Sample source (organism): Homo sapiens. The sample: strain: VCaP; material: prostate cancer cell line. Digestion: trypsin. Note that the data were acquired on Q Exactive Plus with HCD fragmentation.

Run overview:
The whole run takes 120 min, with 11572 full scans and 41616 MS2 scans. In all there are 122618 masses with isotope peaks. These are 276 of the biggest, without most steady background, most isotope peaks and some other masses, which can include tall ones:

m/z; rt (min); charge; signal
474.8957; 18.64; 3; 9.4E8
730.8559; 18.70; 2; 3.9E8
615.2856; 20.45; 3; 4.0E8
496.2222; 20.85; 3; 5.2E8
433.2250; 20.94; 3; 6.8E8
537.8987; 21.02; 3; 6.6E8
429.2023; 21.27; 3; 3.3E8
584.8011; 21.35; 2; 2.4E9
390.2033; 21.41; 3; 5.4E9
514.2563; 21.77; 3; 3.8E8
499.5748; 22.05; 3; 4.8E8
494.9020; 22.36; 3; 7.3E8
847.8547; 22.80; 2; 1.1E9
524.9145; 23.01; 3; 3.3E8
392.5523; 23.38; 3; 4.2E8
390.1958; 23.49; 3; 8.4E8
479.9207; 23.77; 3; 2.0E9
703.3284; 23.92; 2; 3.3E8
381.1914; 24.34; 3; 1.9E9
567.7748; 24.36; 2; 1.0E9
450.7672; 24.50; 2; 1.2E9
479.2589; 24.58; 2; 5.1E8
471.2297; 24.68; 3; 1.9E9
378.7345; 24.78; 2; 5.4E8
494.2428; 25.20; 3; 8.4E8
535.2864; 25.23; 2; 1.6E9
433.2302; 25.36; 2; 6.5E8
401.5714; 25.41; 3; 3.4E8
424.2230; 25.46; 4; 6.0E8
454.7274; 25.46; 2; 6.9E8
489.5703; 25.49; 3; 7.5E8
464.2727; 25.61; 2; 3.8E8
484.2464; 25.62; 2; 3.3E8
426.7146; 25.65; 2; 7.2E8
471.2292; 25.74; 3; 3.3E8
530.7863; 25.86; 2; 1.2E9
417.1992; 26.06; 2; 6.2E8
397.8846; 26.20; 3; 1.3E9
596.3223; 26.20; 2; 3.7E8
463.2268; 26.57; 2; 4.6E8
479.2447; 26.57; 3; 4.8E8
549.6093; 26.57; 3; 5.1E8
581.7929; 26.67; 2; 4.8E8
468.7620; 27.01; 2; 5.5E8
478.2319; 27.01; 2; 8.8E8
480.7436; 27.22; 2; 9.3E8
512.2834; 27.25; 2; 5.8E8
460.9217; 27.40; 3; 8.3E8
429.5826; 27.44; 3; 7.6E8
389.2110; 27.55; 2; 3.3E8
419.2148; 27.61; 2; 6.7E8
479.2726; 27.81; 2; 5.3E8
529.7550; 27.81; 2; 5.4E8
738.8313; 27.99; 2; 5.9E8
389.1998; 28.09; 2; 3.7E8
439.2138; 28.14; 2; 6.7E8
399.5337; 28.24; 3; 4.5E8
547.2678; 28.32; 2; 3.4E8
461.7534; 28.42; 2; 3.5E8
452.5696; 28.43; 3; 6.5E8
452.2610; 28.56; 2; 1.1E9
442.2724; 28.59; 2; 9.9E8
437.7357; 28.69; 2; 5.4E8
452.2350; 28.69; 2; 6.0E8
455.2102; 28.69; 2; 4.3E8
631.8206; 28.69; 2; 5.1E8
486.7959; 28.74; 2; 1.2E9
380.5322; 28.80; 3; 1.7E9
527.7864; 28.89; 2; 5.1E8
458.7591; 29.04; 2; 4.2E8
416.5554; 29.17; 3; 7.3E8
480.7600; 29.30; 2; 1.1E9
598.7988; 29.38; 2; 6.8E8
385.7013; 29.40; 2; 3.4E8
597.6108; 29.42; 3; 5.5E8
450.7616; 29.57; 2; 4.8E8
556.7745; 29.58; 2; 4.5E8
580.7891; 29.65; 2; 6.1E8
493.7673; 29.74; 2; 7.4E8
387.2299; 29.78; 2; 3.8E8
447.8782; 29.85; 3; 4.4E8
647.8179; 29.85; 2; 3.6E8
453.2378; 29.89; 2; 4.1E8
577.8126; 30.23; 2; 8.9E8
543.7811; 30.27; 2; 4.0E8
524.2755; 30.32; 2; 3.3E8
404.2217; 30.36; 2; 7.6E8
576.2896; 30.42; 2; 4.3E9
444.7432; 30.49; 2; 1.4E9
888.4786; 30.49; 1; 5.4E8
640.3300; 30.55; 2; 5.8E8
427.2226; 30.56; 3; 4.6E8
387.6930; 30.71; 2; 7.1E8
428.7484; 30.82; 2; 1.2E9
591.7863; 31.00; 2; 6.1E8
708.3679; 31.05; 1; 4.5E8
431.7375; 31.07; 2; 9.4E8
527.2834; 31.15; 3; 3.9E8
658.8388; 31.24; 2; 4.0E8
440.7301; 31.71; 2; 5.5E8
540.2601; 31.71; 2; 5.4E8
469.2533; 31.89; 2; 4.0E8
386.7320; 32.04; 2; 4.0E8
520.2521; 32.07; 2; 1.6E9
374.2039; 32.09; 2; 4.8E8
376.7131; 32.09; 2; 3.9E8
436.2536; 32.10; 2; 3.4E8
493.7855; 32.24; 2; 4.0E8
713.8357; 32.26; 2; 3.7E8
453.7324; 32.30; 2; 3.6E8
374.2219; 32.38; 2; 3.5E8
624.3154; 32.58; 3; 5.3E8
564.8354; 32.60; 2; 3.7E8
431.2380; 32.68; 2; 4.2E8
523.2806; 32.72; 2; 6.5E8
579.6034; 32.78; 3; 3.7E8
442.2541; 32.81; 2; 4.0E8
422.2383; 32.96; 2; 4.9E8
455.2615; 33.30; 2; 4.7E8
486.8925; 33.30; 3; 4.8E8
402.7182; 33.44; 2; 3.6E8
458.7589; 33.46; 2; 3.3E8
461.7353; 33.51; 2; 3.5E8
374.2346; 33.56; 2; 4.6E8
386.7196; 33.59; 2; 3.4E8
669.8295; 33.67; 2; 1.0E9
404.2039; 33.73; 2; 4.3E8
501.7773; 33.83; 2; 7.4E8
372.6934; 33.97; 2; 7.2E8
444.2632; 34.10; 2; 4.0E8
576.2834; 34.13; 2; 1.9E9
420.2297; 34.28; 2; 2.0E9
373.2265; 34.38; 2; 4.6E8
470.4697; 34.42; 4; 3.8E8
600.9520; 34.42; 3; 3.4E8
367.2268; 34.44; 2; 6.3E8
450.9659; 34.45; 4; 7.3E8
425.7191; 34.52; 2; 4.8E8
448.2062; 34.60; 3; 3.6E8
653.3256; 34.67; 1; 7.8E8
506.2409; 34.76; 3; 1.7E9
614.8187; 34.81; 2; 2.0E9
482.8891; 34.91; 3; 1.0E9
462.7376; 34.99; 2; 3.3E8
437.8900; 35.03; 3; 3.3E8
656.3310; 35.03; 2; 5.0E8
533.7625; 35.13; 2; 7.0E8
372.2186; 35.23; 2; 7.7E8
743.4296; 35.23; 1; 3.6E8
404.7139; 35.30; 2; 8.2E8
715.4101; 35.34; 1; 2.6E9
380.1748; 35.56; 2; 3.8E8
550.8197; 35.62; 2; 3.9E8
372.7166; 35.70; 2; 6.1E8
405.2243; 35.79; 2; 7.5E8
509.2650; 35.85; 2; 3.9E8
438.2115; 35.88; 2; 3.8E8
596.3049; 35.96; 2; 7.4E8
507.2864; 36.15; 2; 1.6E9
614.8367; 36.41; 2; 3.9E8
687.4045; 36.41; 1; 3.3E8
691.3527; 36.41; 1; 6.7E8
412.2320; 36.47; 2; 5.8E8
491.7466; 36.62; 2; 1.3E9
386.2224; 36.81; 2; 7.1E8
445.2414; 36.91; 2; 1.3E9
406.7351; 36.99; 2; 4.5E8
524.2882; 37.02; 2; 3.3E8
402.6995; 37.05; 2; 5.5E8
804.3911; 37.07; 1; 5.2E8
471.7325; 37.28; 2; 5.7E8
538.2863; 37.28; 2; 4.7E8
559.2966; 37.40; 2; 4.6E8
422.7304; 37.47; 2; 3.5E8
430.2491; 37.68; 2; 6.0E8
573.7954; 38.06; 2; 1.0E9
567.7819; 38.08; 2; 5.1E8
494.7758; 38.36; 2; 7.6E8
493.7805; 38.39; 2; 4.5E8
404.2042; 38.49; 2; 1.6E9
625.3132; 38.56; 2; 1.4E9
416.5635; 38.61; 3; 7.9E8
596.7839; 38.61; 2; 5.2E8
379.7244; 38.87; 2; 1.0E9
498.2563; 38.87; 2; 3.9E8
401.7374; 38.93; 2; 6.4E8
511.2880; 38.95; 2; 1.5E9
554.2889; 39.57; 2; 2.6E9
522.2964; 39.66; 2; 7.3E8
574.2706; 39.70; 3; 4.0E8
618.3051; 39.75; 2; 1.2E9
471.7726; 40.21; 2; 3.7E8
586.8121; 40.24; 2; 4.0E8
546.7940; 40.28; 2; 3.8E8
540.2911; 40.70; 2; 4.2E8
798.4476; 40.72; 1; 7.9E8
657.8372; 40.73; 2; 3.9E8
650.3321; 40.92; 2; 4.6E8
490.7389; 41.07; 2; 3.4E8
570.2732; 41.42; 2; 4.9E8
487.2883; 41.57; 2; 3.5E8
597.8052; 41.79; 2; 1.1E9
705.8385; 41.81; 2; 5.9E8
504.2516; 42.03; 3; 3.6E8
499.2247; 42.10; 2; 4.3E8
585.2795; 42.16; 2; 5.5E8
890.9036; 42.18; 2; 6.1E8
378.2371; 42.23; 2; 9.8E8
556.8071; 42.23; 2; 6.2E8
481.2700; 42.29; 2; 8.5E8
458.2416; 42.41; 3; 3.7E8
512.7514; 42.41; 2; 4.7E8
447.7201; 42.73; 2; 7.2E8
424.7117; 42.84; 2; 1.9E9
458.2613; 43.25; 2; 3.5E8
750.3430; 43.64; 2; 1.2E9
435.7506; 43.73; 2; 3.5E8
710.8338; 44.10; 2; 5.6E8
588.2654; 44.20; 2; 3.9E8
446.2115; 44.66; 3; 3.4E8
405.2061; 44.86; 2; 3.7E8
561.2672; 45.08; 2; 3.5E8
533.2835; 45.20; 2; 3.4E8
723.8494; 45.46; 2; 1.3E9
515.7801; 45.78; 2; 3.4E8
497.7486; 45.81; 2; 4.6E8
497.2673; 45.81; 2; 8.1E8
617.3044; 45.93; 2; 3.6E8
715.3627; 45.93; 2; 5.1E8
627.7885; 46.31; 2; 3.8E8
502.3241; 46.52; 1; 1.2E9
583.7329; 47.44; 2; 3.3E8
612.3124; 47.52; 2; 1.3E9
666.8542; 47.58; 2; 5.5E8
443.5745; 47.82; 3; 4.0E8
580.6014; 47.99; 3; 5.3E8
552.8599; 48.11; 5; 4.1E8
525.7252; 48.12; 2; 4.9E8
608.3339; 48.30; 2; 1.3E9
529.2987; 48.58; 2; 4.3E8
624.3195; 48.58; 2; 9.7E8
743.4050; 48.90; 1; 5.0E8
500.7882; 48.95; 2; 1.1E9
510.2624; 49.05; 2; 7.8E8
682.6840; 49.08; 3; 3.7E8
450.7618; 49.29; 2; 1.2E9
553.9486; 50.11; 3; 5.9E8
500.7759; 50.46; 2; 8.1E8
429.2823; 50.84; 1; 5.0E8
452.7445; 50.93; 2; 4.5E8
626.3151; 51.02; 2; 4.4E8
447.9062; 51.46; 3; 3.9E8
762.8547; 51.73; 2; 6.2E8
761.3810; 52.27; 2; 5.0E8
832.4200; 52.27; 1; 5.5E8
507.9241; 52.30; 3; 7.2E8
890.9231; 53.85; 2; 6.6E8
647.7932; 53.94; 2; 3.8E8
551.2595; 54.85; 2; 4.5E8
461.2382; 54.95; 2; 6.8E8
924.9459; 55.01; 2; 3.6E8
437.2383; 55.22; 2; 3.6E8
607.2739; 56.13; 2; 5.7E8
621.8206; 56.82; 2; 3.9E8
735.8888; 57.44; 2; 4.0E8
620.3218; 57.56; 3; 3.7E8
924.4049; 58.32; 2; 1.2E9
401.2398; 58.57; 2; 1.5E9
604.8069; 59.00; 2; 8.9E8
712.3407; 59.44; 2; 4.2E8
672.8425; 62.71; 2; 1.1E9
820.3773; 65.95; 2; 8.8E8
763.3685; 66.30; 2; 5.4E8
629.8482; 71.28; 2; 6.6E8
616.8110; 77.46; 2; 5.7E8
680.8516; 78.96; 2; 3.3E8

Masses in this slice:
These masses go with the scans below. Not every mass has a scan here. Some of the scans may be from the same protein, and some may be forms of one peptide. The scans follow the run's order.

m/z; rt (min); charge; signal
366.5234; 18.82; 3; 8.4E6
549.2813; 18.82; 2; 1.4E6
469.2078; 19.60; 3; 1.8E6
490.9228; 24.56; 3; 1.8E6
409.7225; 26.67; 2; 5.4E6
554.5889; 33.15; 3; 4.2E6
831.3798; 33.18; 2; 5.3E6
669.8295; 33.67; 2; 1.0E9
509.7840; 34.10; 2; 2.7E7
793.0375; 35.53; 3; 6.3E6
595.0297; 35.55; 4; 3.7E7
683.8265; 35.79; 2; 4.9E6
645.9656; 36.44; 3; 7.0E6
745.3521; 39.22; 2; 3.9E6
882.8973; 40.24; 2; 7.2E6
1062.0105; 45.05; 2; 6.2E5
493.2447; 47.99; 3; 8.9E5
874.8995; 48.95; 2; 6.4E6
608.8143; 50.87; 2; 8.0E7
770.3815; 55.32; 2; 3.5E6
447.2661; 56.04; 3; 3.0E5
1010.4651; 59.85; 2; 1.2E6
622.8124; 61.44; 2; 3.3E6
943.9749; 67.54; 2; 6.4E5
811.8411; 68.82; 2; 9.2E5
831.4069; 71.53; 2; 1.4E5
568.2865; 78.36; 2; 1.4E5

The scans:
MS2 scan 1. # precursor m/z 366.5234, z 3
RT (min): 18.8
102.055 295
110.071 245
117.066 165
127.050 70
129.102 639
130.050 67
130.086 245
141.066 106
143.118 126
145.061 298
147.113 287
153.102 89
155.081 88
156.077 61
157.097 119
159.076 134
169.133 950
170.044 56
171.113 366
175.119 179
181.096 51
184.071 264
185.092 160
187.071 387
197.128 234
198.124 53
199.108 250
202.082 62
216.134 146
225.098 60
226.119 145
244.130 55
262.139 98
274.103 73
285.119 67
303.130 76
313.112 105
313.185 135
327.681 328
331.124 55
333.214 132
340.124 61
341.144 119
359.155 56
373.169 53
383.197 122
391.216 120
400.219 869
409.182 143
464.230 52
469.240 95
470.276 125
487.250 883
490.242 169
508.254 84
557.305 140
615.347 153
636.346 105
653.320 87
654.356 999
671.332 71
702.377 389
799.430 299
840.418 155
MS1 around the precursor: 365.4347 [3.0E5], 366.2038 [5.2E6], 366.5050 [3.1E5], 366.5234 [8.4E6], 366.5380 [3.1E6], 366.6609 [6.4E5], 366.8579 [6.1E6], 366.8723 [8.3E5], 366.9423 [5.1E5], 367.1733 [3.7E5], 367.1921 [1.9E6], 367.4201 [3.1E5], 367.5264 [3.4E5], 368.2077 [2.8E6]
Fragment annotation:
- y1 +K, 147.11
- y3 +SV, 333.21
- y4 +H, 470.28
- y5 +S, 557.31
- y6 +P, 654.36
- y6^2+, 327.68
- y8 +GE, 840.42
- y9^2+ +S, 464.23
- b2 +LG, 171.11
- y1-18, 129.10
- y1-17, 130.09
- y6-18, 636.35
- y7-18^2+, 383.20
- b2-18, 153.10
- a2, 143.12
- GSG-18 internal, 184.07
- GSG internal, 202.08
- SGE internal, 274.10
- GSGE internal, 331.12
- PSHS internal, 409.18
- PSHSV internal, 508.25
- imm E, 102.06
- imm H, 110.07
Sequences that fit:
1. LGSGEPSHSVK	secure
From: Arginyl-tRNA--protein transferase 1 (ATE1, O95260)
Probable co-eluting peptide: TPVPSKPQDK, 3+, precursor 366.20. Ions: b2 199.11, y2 262.14, y4 487.25, y5 615.35, y6 702.38, y7 799.43

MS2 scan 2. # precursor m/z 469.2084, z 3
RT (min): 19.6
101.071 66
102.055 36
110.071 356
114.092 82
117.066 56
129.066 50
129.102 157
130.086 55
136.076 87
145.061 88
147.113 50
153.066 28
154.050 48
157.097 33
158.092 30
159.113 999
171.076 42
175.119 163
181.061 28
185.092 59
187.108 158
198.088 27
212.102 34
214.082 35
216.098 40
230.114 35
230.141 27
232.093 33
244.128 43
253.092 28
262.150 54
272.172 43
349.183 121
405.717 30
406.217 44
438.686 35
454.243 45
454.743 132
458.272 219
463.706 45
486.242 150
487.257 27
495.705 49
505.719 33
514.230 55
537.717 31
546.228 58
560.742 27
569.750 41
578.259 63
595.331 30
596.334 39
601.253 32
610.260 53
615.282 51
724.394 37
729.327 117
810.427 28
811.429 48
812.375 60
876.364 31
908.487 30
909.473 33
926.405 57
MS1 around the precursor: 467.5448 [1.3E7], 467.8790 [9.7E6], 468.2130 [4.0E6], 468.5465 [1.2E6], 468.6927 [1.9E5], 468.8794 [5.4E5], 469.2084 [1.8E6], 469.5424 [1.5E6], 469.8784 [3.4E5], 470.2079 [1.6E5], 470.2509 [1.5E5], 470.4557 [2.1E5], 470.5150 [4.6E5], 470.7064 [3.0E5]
Fragment annotation:
- y1 +R, 175.12
- y2 +S, 262.15
- y3 +S, 349.18
- y4 +H, 486.24
- y5 +E, 615.28
- y6 +N, 729.33
- y7 +M[Oxidation], 876.36
- y7^2+, 438.69
- y8^2+ +N, 495.71
- y9^2+ +T, 546.23
- y11^2+ +GA, 610.26
- b2 +SV, 187.11
- b3 +G, 244.13
- y1-17, 158.09
- y8-64, 926.41
- y8-64^2+, 463.71
- y9-64^2+, 514.23
- y9-17^2+, 537.72
- y11-64^2+, 578.26
- y11-18^2+, 601.25
- a2, 159.11
- GA-28 internal, 101.07
- GA internal, 129.07
- VG-28 internal, 129.10
- VG internal, 157.10
- TN-18 internal, 198.09
- GAT-18 internal, 212.10
- TN internal, 216.10
- GAT internal, 230.11
- imm E, 102.06
- imm H, 110.07
Sequences that fit:
1. SVGATNM[Oxidation]NEHSSR	secure
From: Kinesin-like protein KIF3B (KIF3B, O15066) (or a close relative)

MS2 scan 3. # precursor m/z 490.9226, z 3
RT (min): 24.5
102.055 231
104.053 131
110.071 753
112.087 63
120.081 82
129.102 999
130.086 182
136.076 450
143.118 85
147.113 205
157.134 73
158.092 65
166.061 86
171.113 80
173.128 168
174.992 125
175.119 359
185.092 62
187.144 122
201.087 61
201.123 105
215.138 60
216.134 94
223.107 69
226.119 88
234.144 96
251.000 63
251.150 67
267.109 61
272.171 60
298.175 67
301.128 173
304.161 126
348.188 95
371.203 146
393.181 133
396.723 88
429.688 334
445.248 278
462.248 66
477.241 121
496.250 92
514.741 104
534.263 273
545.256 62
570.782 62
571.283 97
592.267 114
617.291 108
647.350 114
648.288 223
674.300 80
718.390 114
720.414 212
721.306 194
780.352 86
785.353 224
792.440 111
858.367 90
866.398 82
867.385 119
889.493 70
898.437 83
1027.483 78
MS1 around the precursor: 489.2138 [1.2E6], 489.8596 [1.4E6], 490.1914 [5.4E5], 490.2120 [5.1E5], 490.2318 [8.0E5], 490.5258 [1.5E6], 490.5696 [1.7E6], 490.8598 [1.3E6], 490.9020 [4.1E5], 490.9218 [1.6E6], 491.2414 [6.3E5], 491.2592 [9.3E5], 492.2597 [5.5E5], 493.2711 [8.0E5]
Fragment annotation:
- y1 +R, 175.12
- y2 +E, 304.16
- y5 +NTE, 648.29
- y6 +H, 785.35
- y6^2+, 393.18
- y7 +I, 898.44
- y8 +E, 1027.48
- y9^2+ +L, 570.78
- y1-17, 158.09
- imm E, 102.06
- imm H, 110.07
- imm R-17, 112.09
Sequences that fit:
1. KTTLEIHNTEER	secure
From: Tyrosine-protein phosphatase non-receptor type 9 (PTPN9, P43378)

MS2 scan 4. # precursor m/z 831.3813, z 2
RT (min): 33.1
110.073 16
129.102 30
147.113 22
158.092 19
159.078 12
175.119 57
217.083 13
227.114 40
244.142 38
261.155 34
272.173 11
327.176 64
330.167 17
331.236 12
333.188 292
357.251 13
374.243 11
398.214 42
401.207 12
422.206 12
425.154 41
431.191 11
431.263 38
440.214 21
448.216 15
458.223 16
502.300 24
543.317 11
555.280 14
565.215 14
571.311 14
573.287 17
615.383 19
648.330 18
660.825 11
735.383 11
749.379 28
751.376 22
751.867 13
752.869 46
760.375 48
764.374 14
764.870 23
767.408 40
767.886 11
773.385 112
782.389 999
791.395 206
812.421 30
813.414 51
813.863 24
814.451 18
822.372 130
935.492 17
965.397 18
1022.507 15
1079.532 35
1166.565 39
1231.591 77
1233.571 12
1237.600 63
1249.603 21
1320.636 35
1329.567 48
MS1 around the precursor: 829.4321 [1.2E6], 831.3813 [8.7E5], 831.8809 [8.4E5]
Fragment annotation:
- y1 +R, 175.12
- y3 +GT, 333.19
- y4 +D, 448.22
- y6 +SL, 648.33
- y7 +T, 749.38
- y10 +SSV, 1022.51
- y11 +G, 1079.53
- y12 +S, 1166.57
- y13 +A, 1237.60
- b2 +SR, 244.14
- b3 +T[Phospho], 425.15
- b13, 1329.57
- y1-17, 158.09
- y4-17, 431.19
- y14-98, 1320.64
- y14-98^2+, 660.83
- b2-17, 227.11
- b3-98, 327.18
- b4-98, 398.21
- b5-18, 565.22
- b13-98, 1231.59
- parent-98^2+, 782.39
- parent-18^2+, 822.37
- AS internal, 159.08
Sequences that fit:
1. SRT[Phospho]ASGSSVTSLDGTR	secure
From: Protein NDRG1 (NDRG1, Q92597)

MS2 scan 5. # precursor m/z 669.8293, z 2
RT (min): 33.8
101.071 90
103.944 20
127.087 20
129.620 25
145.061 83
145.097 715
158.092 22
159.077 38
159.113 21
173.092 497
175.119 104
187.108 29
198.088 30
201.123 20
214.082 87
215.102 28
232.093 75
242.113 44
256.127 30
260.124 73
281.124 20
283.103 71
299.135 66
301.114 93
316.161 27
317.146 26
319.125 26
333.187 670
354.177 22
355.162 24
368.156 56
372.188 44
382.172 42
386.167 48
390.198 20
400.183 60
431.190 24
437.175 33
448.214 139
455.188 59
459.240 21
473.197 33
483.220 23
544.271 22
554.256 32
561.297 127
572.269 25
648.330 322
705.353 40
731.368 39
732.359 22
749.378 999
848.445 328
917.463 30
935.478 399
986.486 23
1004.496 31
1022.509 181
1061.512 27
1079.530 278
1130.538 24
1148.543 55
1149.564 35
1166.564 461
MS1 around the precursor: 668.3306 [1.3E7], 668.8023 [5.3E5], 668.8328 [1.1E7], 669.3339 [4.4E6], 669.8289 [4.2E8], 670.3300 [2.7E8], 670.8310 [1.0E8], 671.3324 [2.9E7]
Compared with scan 4, the neutral mass is about 323.10 Da lighter. The peaks in common include scan 4's y1, y3, y4, y6, y7, y10, y11 and y12.
Fragment annotation:
- y1 +R, 175.12
- y3 +GT, 333.19
- y4 +D, 448.21
- y5 +L, 561.30
- y6 +S, 648.33
- y7 +T, 749.38
- y8 +V, 848.45
- y9 +S, 935.48
- y10 +S, 1022.51
- y11 +G, 1079.53
- y12 +S, 1166.56
- b2 +TA, 173.09
- b3 +S, 260.12
- b4 +G, 317.15
- y1-17, 158.09
- y3-17, 316.16
- y4-17, 431.19
- y5-17, 544.27
- y7-18, 731.37
- y9-18, 917.46
- y9-18^2+, 459.24
- y10-18, 1004.50
- y11-18, 1061.51
- y12-18, 1148.54
- b3-18, 242.11
- b4-18, 299.14
- b5-18, 386.17
- b6-18, 473.20
- b7-18, 572.27
- a2, 145.10
- SG internal, 145.06
- AS internal, 159.08
- SV-28 internal, 159.11
- SV internal, 187.11
- VT internal, 201.12
- SGS-18 internal, 214.08
- SGS internal, 232.09
- SGSS internal, 319.13
Sequences that fit:
1. TASGSSVTSLDGTR	secure
From: Protein NDRG1 (NDRG1, Q92597)

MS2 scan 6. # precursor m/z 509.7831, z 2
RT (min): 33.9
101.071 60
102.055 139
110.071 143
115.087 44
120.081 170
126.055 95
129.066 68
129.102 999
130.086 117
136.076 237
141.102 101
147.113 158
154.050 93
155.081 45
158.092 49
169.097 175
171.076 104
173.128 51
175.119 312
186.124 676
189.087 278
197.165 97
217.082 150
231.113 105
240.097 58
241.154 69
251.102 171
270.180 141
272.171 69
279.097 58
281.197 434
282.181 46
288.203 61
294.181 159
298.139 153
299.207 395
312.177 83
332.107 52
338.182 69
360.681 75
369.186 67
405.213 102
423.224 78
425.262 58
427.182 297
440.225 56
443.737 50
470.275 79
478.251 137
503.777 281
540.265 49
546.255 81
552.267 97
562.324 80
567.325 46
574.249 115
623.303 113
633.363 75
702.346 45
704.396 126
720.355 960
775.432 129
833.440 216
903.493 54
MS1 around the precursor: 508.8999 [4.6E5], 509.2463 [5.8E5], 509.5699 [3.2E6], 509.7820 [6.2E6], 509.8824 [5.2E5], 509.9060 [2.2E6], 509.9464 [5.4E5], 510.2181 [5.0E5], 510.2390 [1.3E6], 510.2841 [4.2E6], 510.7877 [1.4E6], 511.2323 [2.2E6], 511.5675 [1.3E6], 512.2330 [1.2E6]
Fragment annotation:
- y1 +K, 147.11
- y2 +F, 294.18
- y3 +E, 423.22
- y4 +E, 552.27
- y5 +A, 623.30
- y6 +P, 720.36
- y6^2+, 360.68
- y7 +L, 833.44
- b2 +GK, 186.12
- b3 +L, 299.21
- y1-18, 129.10
- y1-17, 130.09
- y3-18, 405.21
- y6-18, 702.35
- b2-17, 169.10
- b3-18, 281.20
- b3-17, 282.18
- PAE internal, 298.14
- PAEE internal, 427.18
- PAEEF internal, 574.25
- imm E, 102.06
- imm F, 120.08
Sequences that fit:
1. GKLPAEEFK	secure
From: Bifunctional polynucleotide phosphatase/kinase (PNKP, Q96T60)

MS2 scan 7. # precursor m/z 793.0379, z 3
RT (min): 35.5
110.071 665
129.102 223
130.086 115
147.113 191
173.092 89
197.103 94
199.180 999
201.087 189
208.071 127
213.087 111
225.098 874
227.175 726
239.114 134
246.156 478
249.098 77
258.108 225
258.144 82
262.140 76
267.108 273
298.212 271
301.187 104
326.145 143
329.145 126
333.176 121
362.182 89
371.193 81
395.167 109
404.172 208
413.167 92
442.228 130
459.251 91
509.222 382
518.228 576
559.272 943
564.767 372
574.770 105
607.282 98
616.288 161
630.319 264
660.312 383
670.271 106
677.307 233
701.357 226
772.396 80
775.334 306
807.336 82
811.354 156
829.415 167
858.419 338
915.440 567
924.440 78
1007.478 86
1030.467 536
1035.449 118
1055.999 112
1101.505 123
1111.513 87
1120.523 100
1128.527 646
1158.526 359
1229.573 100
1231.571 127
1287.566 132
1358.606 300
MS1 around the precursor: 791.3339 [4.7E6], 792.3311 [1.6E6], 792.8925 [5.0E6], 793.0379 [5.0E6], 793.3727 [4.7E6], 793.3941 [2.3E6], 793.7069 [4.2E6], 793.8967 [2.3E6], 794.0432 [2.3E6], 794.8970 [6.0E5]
Fragment annotation:
- y1 +K, 147.11
- y3 +GP, 301.19
- y5 +SA, 459.25
- y7 +GN, 630.32
- y8 +A, 701.36
- y9 +A, 772.40
- y10 +G, 829.42
- y13 +PN[Deamidated]S, 1128.53
- y13^2+, 564.77
- y14 +T, 1229.57
- b2 +SH, 225.10
- b3 +T, 326.15
- b8, 807.34
- b8^2+, 404.17
- b10 +LD, 1035.45
- b10^2+, 518.23
- b11^2+ +I, 574.77
- y1-18, 129.10
- y1-17, 130.09
- y5-17, 442.23
- b4-18, 395.17
- b10-18^2+, 509.22
- b12-18, 1231.57
- b12-18^2+, 616.29
- a2, 197.10
- PN[Deamidated] internal, 213.09
- HT internal, 239.11
- EGA internal, 258.11
- imm H, 110.07
Sequences that fit:
1. SHTSEGAHLDITPN[Deamidated]SGAAGNSAGPK	probable
From: Protein NDRG1 (NDRG1, Q92597)

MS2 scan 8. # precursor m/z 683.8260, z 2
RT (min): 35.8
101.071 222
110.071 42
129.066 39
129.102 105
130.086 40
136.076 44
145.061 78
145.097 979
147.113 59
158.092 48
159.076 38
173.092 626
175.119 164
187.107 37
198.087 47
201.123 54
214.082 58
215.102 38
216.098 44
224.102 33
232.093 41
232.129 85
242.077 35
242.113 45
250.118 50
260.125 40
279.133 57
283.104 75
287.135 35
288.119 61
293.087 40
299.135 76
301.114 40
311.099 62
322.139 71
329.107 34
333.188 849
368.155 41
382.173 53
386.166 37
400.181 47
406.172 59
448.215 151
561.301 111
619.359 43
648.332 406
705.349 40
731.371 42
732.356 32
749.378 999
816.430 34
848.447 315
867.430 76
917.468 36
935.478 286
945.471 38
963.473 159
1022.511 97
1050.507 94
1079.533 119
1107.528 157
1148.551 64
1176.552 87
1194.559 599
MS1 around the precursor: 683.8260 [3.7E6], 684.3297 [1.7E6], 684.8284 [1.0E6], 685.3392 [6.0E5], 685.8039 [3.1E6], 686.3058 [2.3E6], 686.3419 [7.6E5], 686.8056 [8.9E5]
Relative to scan 5, the neutral mass is about 27.99 Da heavier. The peaks in common include that scan's b3, y1, y3, y4, y5, y6, y7 and y8. Shifted by that mass: that scan's y9 to 963.47, y10 to 1050.51, y11 to 1107.53, y12 to 1194.56.
Fragment annotation:
- y1 +R, 175.12
- y3 +GT, 333.19
- y4 +D, 448.22
- y5 +L, 561.30
- y6 +S, 648.33
- y7 +T, 749.38
- y8 +V, 848.45
- y9 +S[Formyl], 963.47
- y10 +S, 1050.51
- y11 +G, 1107.53
- y12 +S, 1194.56
- b2 +TA, 173.09
- b3 +S, 260.13
- y1-17, 158.09
- y7-18, 731.37
- y7-17, 732.36
- y9-18, 945.47
- y12-18, 1176.55
- b3-18, 242.11
- b4-18, 299.14
- b5-18, 386.17
- a2, 145.10
- a3, 232.13
- SG internal, 145.06
- AS internal, 159.08
- S[Formyl]V-28 internal, 187.11
- ASG-18 internal, 198.09
- VT internal, 201.12
- SGS-18 internal, 214.08
- S[Formyl]V internal, 215.10
- ASG internal, 216.10
- SGS internal, 232.09
Sequences that fit:
1. TASGSS[Formyl]VTSLDGTR	favoured
2. TASGS[Formyl]SVTSLDGTR	outside chance
From: Protein NDRG1 (NDRG1, Q92597)

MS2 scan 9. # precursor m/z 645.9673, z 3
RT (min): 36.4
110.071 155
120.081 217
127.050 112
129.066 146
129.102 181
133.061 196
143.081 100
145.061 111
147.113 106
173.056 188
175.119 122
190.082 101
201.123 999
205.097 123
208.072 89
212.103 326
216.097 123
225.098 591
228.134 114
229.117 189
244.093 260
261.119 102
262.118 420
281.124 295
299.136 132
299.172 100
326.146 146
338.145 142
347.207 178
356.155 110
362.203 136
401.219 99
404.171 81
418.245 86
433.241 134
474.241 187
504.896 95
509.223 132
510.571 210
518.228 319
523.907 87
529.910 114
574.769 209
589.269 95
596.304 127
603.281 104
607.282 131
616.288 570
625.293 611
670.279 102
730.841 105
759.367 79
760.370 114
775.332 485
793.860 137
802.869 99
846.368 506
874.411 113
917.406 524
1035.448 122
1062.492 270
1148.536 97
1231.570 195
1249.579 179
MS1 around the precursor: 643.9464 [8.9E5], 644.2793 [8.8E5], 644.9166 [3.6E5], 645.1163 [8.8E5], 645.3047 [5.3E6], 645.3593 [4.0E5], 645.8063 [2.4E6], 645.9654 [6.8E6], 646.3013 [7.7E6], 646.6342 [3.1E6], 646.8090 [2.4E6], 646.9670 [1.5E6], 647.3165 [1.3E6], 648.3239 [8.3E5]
Compared with scan 7, this peptide measures about 441.21 Da lighter. The peaks in common include scan 7's b2, b3, b8^2+, b10, b10^2+ and b11^2+.
Fragment annotation:
- y1 +N, 133.06
- y2 +G, 190.08
- y3 +A, 261.12
- b2 +SH, 225.10
- b3 +T, 326.15
- b7, 670.28
- b8^2+ +H, 404.17
- b10 +LD, 1035.45
- b10^2+, 518.23
- b11 +I, 1148.54
- b11^2+, 574.77
- b12 +T, 1249.58
- b12^2+, 625.29
- b14^2+ +PN, 730.84
- b16^2+ +SG, 802.87
- y2-17, 173.06
- y3-17, 244.09
- b10-18^2+, 509.22
- b12-18, 1231.57
- b12-18^2+, 616.29
- b16-18^2+, 793.86
- SGA internal, 216.10
- PNS-18 internal, 281.12
- PNS internal, 299.14
- PNSG internal, 356.16
- imm H, 110.07
Sequences that fit:
1. SHTSEGAHLDITPNSGAAGN	secure
From: Protein NDRG1 (NDRG1, Q92597)

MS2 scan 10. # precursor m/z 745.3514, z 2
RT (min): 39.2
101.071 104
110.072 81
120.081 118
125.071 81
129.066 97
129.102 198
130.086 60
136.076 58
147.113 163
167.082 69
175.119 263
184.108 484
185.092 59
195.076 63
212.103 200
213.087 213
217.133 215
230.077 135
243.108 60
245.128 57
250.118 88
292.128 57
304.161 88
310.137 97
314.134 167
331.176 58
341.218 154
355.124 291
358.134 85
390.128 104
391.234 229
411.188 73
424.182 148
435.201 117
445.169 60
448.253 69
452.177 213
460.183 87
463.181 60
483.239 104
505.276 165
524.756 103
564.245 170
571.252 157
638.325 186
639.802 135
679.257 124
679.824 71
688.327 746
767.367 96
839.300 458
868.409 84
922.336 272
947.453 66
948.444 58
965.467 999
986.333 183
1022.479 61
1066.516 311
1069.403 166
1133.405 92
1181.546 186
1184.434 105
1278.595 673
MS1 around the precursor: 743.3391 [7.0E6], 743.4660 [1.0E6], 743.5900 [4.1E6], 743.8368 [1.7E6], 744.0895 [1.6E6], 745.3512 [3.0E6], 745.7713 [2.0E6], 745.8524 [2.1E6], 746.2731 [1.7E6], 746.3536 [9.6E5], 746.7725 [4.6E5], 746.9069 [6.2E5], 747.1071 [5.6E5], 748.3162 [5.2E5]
Fragment annotation:
- y1 +R, 175.12
- y5, 638.33
- y6 +E, 767.37
- y7 +T, 868.41
- y8 +P, 965.47
- y8^2+, 483.24
- y9 +T, 1066.52
- y10 +D, 1181.55
- y11 +P, 1278.60
- y11^2+, 639.80
- y12^2+ +P, 688.33
- b2 +NP, 212.10
- b4 +PD, 424.18
- y8-18, 947.45
- y8-17, 948.44
- y9-18^2+, 524.76
- b2-17, 195.08
- b3-17, 292.13
- a2, 184.11
- PD-28 internal, 185.09
- PD internal, 213.09
- PPD internal, 310.14
- PDT internal, 314.13
- PPDT internal, 411.19
- imm Q, 101.07
- imm F, 120.08
Sequences that fit:
1. NPPDTPTESQFTR	secure
From: Arginyl-tRNA--protein transferase 1 (ATE1, O95260)
Probable co-eluting peptide: GANDFM[Oxidation]C[Carbamidomethyl]DEMER, 2+, precursor 745.77. Ions: b2 129.07, b3 243.11, y2 304.16, b4 358.13, y3 435.20, y4 564.25, y6 839.30, y7 986.33, y8 1133.41

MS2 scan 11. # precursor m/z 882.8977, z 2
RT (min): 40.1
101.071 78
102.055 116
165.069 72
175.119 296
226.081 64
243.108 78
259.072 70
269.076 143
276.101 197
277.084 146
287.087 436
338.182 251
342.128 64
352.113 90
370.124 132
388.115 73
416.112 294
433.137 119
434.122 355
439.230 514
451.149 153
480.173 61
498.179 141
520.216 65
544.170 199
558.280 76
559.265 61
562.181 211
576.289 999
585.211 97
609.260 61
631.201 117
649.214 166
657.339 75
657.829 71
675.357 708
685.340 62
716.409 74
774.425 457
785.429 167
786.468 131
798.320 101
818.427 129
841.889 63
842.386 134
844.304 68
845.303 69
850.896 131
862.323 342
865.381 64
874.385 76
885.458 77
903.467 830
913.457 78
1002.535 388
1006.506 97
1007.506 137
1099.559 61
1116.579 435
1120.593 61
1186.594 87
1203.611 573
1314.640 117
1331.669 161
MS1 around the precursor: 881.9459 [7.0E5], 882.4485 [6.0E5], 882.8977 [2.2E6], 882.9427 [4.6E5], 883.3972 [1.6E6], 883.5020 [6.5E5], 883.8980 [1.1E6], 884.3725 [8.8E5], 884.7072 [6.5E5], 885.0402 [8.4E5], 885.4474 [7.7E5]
Fragment annotation:
- y1 +R, 175.12
- y2 +Y, 338.18
- y3 +T, 439.23
- y4 +H, 576.29
- y5 +V, 675.36
- y6 +V, 774.43
- y7 +E, 903.47
- y8 +V, 1002.54
- y9 +N, 1116.58
- y10 +S, 1203.61
- y11 +Q, 1331.67
- b2 +[Formyl]-EE, 287.09
- b3 +M[Oxidation], 434.12
- b4 +Q, 562.18
- b5 +S, 649.21
- b7 +NV, 862.32
- y4-18, 558.28
- y4-17, 559.27
- y7-18, 885.46
- y9-17, 1099.56
- y10-17, 1186.59
- y11-17, 1314.64
- y11-17^2+, 657.83
- b2-18, 269.08
- b3-64, 370.12
- b3-18, 416.11
- b4-64, 498.18
- b4-18, 544.17
- b5-64, 585.21
- b5-18, 631.20
- b7-64, 798.32
- b7-17, 845.30
- parent-64^2+, 850.90
- parent-17^2+, 874.39
- M[Oxidation]Q internal, 276.10
- EM[Oxidation] internal, 277.08
- imm Q, 101.07
- imm E, 102.06
Sequences that fit:
1. [Formyl]-EEM[Oxidation]QSNVEVVHTYR	probable
From: Protein NDRG1 (NDRG1, Q92597)

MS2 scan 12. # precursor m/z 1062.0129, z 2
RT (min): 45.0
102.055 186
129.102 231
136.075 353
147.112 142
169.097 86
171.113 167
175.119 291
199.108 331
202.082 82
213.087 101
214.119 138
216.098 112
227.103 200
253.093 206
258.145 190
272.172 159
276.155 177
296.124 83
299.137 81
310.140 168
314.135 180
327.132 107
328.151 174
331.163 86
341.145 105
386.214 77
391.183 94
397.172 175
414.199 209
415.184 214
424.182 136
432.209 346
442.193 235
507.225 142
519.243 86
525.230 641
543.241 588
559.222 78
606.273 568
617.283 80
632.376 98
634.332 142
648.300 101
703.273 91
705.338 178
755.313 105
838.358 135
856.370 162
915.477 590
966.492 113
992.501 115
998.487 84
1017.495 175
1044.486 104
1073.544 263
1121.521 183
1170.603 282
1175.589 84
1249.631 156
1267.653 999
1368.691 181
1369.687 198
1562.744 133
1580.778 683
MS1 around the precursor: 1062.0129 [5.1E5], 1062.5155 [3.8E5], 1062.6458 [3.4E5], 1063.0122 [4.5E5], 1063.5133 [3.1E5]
Fragment annotation:
- y1 +K, 147.11
- y2 +E, 276.16
- y3 +D, 391.18
- y4 +Q, 519.24
- y5 +S, 606.27
- y6 +V, 705.34
- y8 +PL, 915.48
- y10 +GT, 1073.54
- y11 +P, 1170.60
- y12 +P, 1267.65
- y12^2+, 634.33
- y13 +T, 1368.69
- y15 +PD, 1580.78
- b2 +TP, 199.11
- b3 +E, 328.15
- b4 +S, 415.18
- b5 +Q, 543.24
- b7 +PD, 755.31
- b8 +T, 856.37
- y1-18, 129.10
- y2-18, 258.15
- y12-18, 1249.63
- b3-18, 310.14
- b4-18, 397.17
- b5-18, 525.23
- b8-18, 838.36
- a2, 171.11
- PD internal, 213.09
- SQ internal, 216.10
- PE internal, 227.10
- PES-18 internal, 296.12
- PES internal, 314.14
- QPD internal, 341.15
- PESQ internal, 442.19
- imm E, 102.06
- y13 13C, 1369.69
Sequences that fit:
1. TPESQPDTPPGTPLVSQDEK	secure
From: Bifunctional polynucleotide phosphatase/kinase (PNKP, Q96T60)

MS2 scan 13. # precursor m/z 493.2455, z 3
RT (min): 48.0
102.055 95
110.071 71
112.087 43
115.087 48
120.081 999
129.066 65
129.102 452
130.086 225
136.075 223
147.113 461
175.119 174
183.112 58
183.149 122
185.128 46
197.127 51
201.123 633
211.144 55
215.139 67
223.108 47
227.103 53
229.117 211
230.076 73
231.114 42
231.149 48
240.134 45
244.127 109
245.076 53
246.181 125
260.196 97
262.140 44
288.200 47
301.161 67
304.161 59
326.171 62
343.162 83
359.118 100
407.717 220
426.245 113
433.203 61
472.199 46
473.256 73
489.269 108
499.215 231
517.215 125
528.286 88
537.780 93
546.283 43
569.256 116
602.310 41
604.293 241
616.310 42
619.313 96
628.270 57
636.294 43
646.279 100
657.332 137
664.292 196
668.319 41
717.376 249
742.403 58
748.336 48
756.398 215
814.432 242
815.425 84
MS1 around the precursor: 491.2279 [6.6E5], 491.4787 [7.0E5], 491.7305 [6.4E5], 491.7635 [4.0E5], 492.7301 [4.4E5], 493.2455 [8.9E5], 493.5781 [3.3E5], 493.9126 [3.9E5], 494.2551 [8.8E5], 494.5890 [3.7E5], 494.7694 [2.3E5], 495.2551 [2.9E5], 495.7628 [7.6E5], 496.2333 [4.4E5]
Fragment annotation:
- y1 +K, 147.11
- y2 +V, 246.18
- y4 +NE, 489.27
- y5 +D, 604.29
- y6 +L, 717.38
- y7 +P, 814.43
- y7^2+, 407.72
- b2 +KD, 244.13
- b6, 664.29
- y1-18, 129.10
- y1-17, 130.09
- b2-17, 227.10
- b5-18, 499.22
- b6-18, 646.28
- a6, 636.29
- PL-28 internal, 183.15
- LD-28 internal, 201.12
- PL internal, 211.14
- LD internal, 229.12
- DN internal, 230.08
- PLD internal, 326.17
- LDN internal, 343.16
- DNE internal, 359.12
- LDNE internal, 472.20
- PLDNE internal, 569.26
- PLDNEV internal, 668.32
- imm E, 102.06
- imm F, 120.08
Sequences that fit:
1. KDDGTFPLDNEVK	secure
From: DEP domain-containing mTOR-interacting protein (DEPTOR, Q8TB45)

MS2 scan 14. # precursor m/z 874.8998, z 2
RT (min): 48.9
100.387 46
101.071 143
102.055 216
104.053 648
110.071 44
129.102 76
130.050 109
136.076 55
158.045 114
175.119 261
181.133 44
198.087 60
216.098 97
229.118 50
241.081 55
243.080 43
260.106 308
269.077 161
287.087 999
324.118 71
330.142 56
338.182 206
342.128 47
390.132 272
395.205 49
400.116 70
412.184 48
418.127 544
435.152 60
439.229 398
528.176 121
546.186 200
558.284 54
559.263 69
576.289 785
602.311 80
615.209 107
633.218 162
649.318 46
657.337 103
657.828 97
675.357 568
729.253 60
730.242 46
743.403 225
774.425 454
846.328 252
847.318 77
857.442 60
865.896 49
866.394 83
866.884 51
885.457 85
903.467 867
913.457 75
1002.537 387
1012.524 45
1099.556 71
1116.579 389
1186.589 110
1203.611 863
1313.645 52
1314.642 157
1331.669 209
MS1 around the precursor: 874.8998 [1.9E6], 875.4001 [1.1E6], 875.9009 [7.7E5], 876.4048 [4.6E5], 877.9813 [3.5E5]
Compared with scan 11, the neutral mass is about 16.00 Da lighter. Shared peaks include scan 11's y4, y5, y6, y7, y8, y9, y10 and y11. Moved by the same mass: that scan's b3 to 418.13, b4 to 546.19, b5 to 633.22, b7 to 846.33.
Fragment annotation:
- y1 +R, 175.12
- y2 +Y, 338.18
- y3 +T, 439.23
- y4 +H, 576.29
- y5 +V, 675.36
- y6 +V, 774.43
- y7 +E, 903.47
- y8 +V, 1002.54
- y9 +N, 1116.58
- y10 +S, 1203.61
- y10^2+, 602.31
- y11 +Q, 1331.67
- b1 +[Formyl]-E, 158.05
- b2 +E, 287.09
- b3 +M, 418.13
- b4 +Q, 546.19
- b5 +S, 633.22
- b7 +NV, 846.33
- y4-17, 559.26
- y7-18, 885.46
- y9-17, 1099.56
- y10-17, 1186.59
- y11-17, 1314.64
- y11-17^2+, 657.83
- b2-18, 269.08
- b3-18, 400.12
- b4-18, 528.18
- b5-18, 615.21
- b6-18, 729.25
- a1, 130.05
- a3, 390.13
- parent-18^2+, 865.90
- QS-18 internal, 198.09
- QS internal, 216.10
- VE internal, 229.12
- MQ internal, 260.11
- QSN internal, 330.14
- imm Q, 101.07
- imm E, 102.06
- imm M, 104.05
- imm H, 110.07
- imm Y, 136.08
- parent-18^2+ 13C, 866.39
Sequences that fit:
1. [Formyl]-EEMQSNVEVVHTYR	probable
From: Protein NDRG1 (NDRG1, Q92597)

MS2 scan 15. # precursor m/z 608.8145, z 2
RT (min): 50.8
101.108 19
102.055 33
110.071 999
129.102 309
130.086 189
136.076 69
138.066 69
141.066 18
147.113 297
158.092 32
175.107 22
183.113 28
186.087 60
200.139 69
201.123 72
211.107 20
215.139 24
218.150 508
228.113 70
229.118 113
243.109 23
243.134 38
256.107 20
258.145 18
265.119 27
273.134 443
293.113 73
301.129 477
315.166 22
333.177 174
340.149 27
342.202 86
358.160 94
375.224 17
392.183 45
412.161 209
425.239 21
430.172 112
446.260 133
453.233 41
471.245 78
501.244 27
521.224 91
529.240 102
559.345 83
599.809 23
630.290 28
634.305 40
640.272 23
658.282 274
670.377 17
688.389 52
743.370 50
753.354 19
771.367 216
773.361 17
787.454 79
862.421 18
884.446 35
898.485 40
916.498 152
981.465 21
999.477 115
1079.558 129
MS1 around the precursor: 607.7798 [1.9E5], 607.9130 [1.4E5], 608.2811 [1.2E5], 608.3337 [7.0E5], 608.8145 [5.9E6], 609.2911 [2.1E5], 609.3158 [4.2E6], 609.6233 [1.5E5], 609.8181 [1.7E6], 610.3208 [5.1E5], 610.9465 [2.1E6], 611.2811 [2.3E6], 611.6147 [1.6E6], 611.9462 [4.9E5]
Fragment annotation:
- y1 +K, 147.11
- y2 +A, 218.15
- y3 +D, 333.18
- y4 +L, 446.26
- y5 +I, 559.35
- y6 +E, 688.39
- y7 +V, 787.45
- y8 +E, 916.50
- y9 +Y, 1079.56
- b2 +HY, 301.13
- b3 +E, 430.17
- b4 +V, 529.24
- b5 +E, 658.28
- b6 +I, 771.37
- b7 +L, 884.45
- b8 +D, 999.48
- y1-18, 129.10
- y1-17, 130.09
- y2-18, 200.14
- y2-17, 201.12
- y3-18, 315.17
- y6-18, 670.38
- y8-18, 898.49
- b3-18, 412.16
- b5-18, 640.27
- b6-18, 753.35
- b8-18, 981.47
- a2, 273.13
- a4, 501.24
- a5, 630.29
- a6, 743.37
- parent-18^2+, 599.81
- EV-18 internal, 211.11
- EI-28 internal, 215.14
- EV internal, 229.12
- EI internal, 243.13
- YE-28 internal, 265.12
- YE internal, 293.11
- EVE-18 internal, 340.15
- VEI internal, 342.20
- EVE internal, 358.16
- YEV internal, 392.18
- EVEI internal, 471.25
- YEVE internal, 521.22
- imm K, 101.11
- imm E, 102.06
- imm H, 110.07
- imm Y, 136.08
Sequences that fit:
1. HYEVEILDAK	secure
From: Very-long-chain enoyl-CoA reductase (TECR, Q9NZ01)

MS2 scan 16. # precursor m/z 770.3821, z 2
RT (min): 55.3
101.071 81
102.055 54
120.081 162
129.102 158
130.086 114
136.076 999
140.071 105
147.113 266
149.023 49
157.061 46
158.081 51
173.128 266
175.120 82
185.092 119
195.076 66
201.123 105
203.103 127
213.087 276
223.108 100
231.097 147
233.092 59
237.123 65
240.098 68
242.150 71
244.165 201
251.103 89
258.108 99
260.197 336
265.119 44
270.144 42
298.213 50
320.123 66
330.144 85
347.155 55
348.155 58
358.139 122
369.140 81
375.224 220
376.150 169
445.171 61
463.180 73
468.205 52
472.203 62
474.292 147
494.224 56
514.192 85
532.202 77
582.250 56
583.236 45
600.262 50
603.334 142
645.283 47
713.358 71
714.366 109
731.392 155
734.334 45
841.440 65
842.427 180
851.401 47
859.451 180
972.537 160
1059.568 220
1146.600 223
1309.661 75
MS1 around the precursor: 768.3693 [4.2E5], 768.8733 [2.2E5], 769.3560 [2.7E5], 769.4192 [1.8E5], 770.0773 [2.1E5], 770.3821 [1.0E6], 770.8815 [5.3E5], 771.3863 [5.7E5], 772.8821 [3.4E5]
Fragment annotation:
- y1 +K, 147.11
- y2 +I, 260.20
- y3 +D, 375.22
- y4 +V, 474.29
- y5 +E, 603.33
- y6 +Q, 731.39
- y7 +Q, 859.45
- y8 +L, 972.54
- y9 +S, 1059.57
- y10 +S, 1146.60
- y11 +Y, 1309.66
- b2 +ET, 231.10
- y1-18, 129.10
- y1-17, 130.09
- y6-17, 714.37
- y7-18, 841.44
- y7-17, 842.43
- b2-18, 213.09
- b3-18, 376.15
- b4-18, 463.18
- a1, 102.06
- a2, 203.10
- SL-28 internal, 173.13
- SL internal, 201.12
- YS-28 internal, 223.11
- YS-18 internal, 233.09
- TY-28 internal, 237.12
- QE-18 internal, 240.10
- LQ internal, 242.15
- YS internal, 251.10
- QE internal, 258.11
- TY internal, 265.12
- QEVD internal, 472.20
- imm Q, 101.07
- imm Y, 136.08
Sequences that fit:
1. ETYSSLQQEVDIK	secure
From: Kinesin-like protein KIF3B (KIF3B, O15066)

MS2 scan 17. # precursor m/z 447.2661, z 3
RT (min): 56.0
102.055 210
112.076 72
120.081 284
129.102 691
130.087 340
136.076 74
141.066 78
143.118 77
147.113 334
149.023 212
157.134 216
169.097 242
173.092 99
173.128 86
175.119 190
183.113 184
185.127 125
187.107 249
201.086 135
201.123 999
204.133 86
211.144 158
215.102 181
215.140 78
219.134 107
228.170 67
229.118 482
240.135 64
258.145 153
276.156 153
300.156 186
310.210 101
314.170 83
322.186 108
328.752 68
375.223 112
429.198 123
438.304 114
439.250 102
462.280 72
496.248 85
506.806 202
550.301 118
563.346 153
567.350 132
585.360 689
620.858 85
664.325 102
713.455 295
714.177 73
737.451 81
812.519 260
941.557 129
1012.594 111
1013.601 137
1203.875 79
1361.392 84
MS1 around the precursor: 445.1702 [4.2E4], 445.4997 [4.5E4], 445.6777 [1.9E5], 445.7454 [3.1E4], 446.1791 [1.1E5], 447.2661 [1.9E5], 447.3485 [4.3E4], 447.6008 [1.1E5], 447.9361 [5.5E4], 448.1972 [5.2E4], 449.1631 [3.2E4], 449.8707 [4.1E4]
Fragment annotation:
- y1 +K, 147.11
- y2 +E, 276.16
- y3 +V, 375.22
- y5 +PL, 585.36
- y6 +K, 713.46
- y7 +V, 812.52
- y8 +E, 941.56
- y9 +A, 1012.59
- y9^2+, 506.81
- y10^2+ +L, 563.35
- y11^2+ +D, 620.86
- b2 +VD, 215.10
- y1-18, 129.10
- y1-17, 130.09
- y2-18, 258.15
- y5-18, 567.35
- y8-18^2+, 462.28
- a2, 187.11
- DLA internal, 300.16
- PLV internal, 310.21
- LAE internal, 314.17
- DLAE internal, 429.20
- VKPL internal, 438.30
- imm E, 102.06
- y9 13C, 1013.60
Sequences that fit:
1. VDLAEVKPLVEK	secure
From: Protein NDRG1 (NDRG1, Q92597)

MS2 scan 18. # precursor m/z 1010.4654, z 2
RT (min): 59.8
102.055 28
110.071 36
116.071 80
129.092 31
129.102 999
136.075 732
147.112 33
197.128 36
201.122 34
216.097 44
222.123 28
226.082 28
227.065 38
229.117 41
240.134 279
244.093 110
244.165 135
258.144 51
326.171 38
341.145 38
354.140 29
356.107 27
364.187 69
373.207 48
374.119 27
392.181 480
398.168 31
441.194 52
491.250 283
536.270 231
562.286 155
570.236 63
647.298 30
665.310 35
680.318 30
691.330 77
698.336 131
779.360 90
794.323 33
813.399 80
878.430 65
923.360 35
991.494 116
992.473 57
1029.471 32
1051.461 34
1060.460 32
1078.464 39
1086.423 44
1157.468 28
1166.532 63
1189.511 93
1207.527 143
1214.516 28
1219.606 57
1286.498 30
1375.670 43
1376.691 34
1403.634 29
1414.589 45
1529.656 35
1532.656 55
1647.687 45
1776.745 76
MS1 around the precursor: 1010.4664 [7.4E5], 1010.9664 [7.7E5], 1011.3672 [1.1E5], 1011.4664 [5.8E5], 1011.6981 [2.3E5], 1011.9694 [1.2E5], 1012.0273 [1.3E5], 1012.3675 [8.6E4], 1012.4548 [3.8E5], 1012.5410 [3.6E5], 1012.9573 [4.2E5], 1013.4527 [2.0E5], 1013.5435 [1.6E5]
Fragment annotation:
- y1 +P, 116.07
- y2 +K, 244.17
- y3 +E, 373.21
- y7, 813.40
- y9 +SE, 1029.47
- y10 +H, 1166.53
- y11^2+ +Y, 665.31
- y13 +AE, 1529.66
- b2 +[Formyl]-SL, 229.12
- b3 +Y, 392.18
- b4 +V, 491.25
- b5 +A, 562.29
- b6 +E, 691.33
- b9 +YHS, 1078.46
- b10 +E, 1207.53
- b12 +PV, 1403.63
- b14 +ED, 1647.69
- b15 +E, 1776.75
- y6-18, 698.34
- b9-18, 1060.46
- b10-18, 1189.51
- a2, 201.12
- a3, 364.19
- PV internal, 197.13
- EK-18 internal, 240.13
- EK internal, 258.14
- EPV internal, 326.17
- HSE internal, 354.14
- EDE-18 internal, 356.11
- EDE internal, 374.12
- PVED internal, 441.19
- PVEDE internal, 570.24
- imm E, 102.06
- imm H, 110.07
- imm Y, 136.08
Sequences that fit:
1. [Formyl]-SLYVAEYHSEPVEDEKP	probable
From: Probable ATP-dependent RNA helicase DDX6 (DDX6, P26196)

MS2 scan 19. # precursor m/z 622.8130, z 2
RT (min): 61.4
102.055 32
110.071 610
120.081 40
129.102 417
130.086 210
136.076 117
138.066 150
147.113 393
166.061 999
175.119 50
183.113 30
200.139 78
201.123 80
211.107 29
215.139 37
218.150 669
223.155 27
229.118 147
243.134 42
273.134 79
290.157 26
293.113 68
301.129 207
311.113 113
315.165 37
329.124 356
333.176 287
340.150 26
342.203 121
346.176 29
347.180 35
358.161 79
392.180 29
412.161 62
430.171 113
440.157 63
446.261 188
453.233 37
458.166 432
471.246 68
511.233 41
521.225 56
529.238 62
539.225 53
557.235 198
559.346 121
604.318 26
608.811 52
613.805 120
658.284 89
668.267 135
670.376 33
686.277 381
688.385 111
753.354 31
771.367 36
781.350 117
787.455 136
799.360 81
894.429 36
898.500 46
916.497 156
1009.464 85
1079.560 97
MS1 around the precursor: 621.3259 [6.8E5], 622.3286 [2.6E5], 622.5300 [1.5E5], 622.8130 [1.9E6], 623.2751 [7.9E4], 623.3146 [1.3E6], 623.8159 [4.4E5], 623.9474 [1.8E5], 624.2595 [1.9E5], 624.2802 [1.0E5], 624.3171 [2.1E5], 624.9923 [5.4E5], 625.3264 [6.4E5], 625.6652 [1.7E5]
Compared with scan 15, the neutral mass is about 28.00 Da heavier. The peaks in common include that scan's y2, y3, y4, y5, y6, y7, y8 and y9. Moved by the same mass: scan 15's b2 to 329.12, b3 to 458.17, b4 to 557.24, b5 to 686.28, b6 to 799.36.
Fragment annotation:
- y1 +K, 147.11
- y2 +A, 218.15
- y3 +D, 333.18
- y4 +L, 446.26
- y5 +I, 559.35
- y6 +E, 688.39
- y7 +V, 787.46
- y8 +E, 916.50
- y9 +Y, 1079.56
- b1 +[Formyl]-H, 166.06
- b2 +Y, 329.12
- b3 +E, 458.17
- b4 +V, 557.24
- b5 +E, 686.28
- b6 +I, 799.36
- y1-18, 129.10
- y1-17, 130.09
- y2-18, 200.14
- y2-17, 201.12
- y3-18, 315.17
- y6-18, 670.38
- b2-18, 311.11
- b3-18, 440.16
- b4-18, 539.23
- b5-18, 668.27
- b6-18, 781.35
- b7-18, 894.43
- b8-18, 1009.46
- a1, 138.07
- a2, 301.13
- a3, 430.17
- a4, 529.24
- a5, 658.28
- a6, 771.37
- parent-18^2+, 613.81
- EV-18 internal, 211.11
- EI-28 internal, 215.14
- EV internal, 229.12
- EI internal, 243.13
- YE internal, 293.11
- EVE-18 internal, 340.15
- VEI internal, 342.20
- EVE internal, 358.16
- YEV internal, 392.18
- EVEI internal, 471.25
- YEVE internal, 521.23
- imm E, 102.06
- imm H, 110.07
- imm Y, 136.08
Sequences that fit:
1. [Formyl]-HYEVEILDAK	probable
From: Very-long-chain enoyl-CoA reductase (TECR, Q9NZ01)

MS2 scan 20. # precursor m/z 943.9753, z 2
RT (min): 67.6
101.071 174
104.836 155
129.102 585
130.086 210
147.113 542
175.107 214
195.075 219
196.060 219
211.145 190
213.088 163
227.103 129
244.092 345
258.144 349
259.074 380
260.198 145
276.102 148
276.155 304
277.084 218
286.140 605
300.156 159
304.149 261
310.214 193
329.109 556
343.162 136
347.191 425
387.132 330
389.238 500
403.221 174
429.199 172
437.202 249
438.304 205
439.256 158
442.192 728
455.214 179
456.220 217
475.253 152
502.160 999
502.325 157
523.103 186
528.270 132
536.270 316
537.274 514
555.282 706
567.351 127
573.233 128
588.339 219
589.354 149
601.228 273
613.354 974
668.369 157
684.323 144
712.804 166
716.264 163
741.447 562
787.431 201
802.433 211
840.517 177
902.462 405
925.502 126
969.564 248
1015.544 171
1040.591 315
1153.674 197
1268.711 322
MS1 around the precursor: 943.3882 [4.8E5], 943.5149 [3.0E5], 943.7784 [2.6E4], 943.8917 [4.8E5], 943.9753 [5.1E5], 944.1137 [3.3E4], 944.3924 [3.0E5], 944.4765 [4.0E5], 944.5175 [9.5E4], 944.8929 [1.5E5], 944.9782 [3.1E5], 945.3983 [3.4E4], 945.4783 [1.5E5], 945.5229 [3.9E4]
Fragment annotation: none
Sequences that fit: no peptide assigned

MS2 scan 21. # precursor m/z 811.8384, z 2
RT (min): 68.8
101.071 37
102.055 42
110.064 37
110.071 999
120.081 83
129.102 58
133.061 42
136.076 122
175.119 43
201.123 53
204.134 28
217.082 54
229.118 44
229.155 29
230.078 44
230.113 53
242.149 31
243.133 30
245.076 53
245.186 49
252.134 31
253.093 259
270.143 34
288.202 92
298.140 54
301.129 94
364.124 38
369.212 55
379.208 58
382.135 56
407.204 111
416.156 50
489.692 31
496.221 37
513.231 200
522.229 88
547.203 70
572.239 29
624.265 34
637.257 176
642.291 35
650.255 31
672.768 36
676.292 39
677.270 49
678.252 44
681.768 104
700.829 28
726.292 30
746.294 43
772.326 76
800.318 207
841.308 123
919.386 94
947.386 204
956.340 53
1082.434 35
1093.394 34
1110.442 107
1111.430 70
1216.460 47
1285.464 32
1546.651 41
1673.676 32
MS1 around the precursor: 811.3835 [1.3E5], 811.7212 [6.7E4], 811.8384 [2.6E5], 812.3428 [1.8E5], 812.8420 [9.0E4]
Fragment annotation: none
Sequences that fit: no reliable match

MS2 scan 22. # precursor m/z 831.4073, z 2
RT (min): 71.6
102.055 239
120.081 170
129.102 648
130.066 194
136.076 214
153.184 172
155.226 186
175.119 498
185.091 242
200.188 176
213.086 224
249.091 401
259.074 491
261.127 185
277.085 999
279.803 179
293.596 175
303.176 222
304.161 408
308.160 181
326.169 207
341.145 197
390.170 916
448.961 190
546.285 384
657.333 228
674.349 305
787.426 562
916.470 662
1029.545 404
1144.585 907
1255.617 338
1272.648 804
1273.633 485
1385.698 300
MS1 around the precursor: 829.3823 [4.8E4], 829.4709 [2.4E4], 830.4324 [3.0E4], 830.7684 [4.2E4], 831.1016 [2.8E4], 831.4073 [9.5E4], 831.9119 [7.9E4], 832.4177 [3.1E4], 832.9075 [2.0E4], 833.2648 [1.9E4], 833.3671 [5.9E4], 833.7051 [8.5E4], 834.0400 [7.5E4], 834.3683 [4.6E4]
Fragment annotation:
- y1 +R, 175.12
- y2 +E, 304.16
- y4 +LE, 546.29
- y5 +Q, 674.35
- y6 +L, 787.43
- y7 +E, 916.47
- y8 +L, 1029.55
- y9 +D, 1144.59
- y10 +Q, 1272.65
- b2 +M[Oxidation]E, 277.09
- b3 +L, 390.17
- y5-17, 657.33
- y10-17, 1255.62
- b2-64, 213.09
- b2-18, 259.07
- b3-64, 326.17
- a2, 249.09
- imm E, 102.06
Sequences that fit:
1. M[Oxidation]ELQDLELQLEER	secure
From: Protein ITPRID2 (ITPRID2, P28290)

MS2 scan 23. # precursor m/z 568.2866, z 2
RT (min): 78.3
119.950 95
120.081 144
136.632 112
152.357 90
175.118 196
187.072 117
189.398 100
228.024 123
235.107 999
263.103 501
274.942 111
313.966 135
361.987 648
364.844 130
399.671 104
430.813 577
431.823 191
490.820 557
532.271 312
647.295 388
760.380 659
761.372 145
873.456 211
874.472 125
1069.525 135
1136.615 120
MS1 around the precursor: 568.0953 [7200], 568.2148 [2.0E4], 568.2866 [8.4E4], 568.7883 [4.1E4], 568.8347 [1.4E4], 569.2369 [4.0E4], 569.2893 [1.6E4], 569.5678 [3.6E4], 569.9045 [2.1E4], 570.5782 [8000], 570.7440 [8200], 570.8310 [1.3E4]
Fragment annotation:
- y1 +R, 175.12
- y4 +IED, 532.27
- y5 +D, 647.30
- y6 +L, 760.38
- y7 +L, 873.46
- b2 +DF, 263.10
- a2, 235.11
- imm F, 120.08
Sequences that fit:
1. DFLLDIEDR	secure
From: Bromodomain adjacent to zinc finger domain protein 1A (BAZ1A, Q9NRL2)

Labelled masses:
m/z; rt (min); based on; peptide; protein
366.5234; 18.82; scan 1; LGSGEPSHSVK; ATE1
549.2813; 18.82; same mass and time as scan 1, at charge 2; LGSGEPSHSVK; ATE1
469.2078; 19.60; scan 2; SVGATNM[Oxidation]NEHSSR; KIF3B (or a close relative)
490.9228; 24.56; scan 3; KTTLEIHNTEER; PTPN9
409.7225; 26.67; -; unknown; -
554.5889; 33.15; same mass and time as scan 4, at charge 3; SRT[Phospho]ASGSSVTSLDGTR; NDRG1
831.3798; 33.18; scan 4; SRT[Phospho]ASGSSVTSLDGTR; NDRG1
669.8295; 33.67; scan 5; TASGSSVTSLDGTR; NDRG1
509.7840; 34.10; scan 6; GKLPAEEFK; PNKP
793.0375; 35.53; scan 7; SHTSEGAHLDITPN[Deamidated]SGAAGNSAGPK; NDRG1
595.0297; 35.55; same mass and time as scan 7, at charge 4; SHTSEGAHLDITPN[Deamidated]SGAAGNSAGPK; NDRG1
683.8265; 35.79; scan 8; TASGSS[Formyl]VTSLDGTR (site uncertain); NDRG1
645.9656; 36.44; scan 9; SHTSEGAHLDITPNSGAAGN; NDRG1
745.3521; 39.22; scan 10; NPPDTPTESQFTR; ATE1
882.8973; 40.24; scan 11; [Formyl]-EEM[Oxidation]QSNVEVVHTYR; NDRG1
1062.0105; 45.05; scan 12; TPESQPDTPPGTPLVSQDEK; PNKP
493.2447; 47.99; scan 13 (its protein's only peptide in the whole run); KDDGTFPLDNEVK; DEPTOR (rests on one peptide)
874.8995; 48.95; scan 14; [Formyl]-EEMQSNVEVVHTYR; NDRG1
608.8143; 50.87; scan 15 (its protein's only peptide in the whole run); HYEVEILDAK; TECR (rests on one peptide)
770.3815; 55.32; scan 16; ETYSSLQQEVDIK; KIF3B
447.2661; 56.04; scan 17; VDLAEVKPLVEK; NDRG1
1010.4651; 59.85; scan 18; [Formyl]-SLYVAEYHSEPVEDEKP; DDX6
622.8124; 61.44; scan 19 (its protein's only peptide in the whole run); [Formyl]-HYEVEILDAK; TECR (rests on one peptide)
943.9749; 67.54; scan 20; unknown; -
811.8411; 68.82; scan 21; unknown; -
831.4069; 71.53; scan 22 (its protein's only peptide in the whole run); M[Oxidation]ELQDLELQLEER; ITPRID2 (rests on one peptide)
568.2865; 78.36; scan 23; DFLLDIEDR; BAZ1A

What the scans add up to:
- Scans 1 and 10: 2 peptides of Arginyl-tRNA--protein transferase 1 (ATE1, O95260). These scans cover residues 177-187 and 305-317 of its 518 residues.
- Scans 2 and 16: 2 peptides of Kinesin-like protein KIF3B (KIF3B, O15066). These scans cover residues 202-214 and 525-537 of its 747 residues. 1 of the peptides could also come from a close relative.
- Scans 4, 5, 7, 8, 9, 11, 14 and 17: 6 peptides of Protein NDRG1 (NDRG1, Q92597). These scans cover residues 8-19, 199-212, 326-341 and 364-388 of its 394 residues.
- Scans 6 and 12: 2 peptides of Bifunctional polynucleotide phosphatase/kinase (PNKP, Q96T60). These scans cover residues 111-130 and 225-233 of its 521 residues.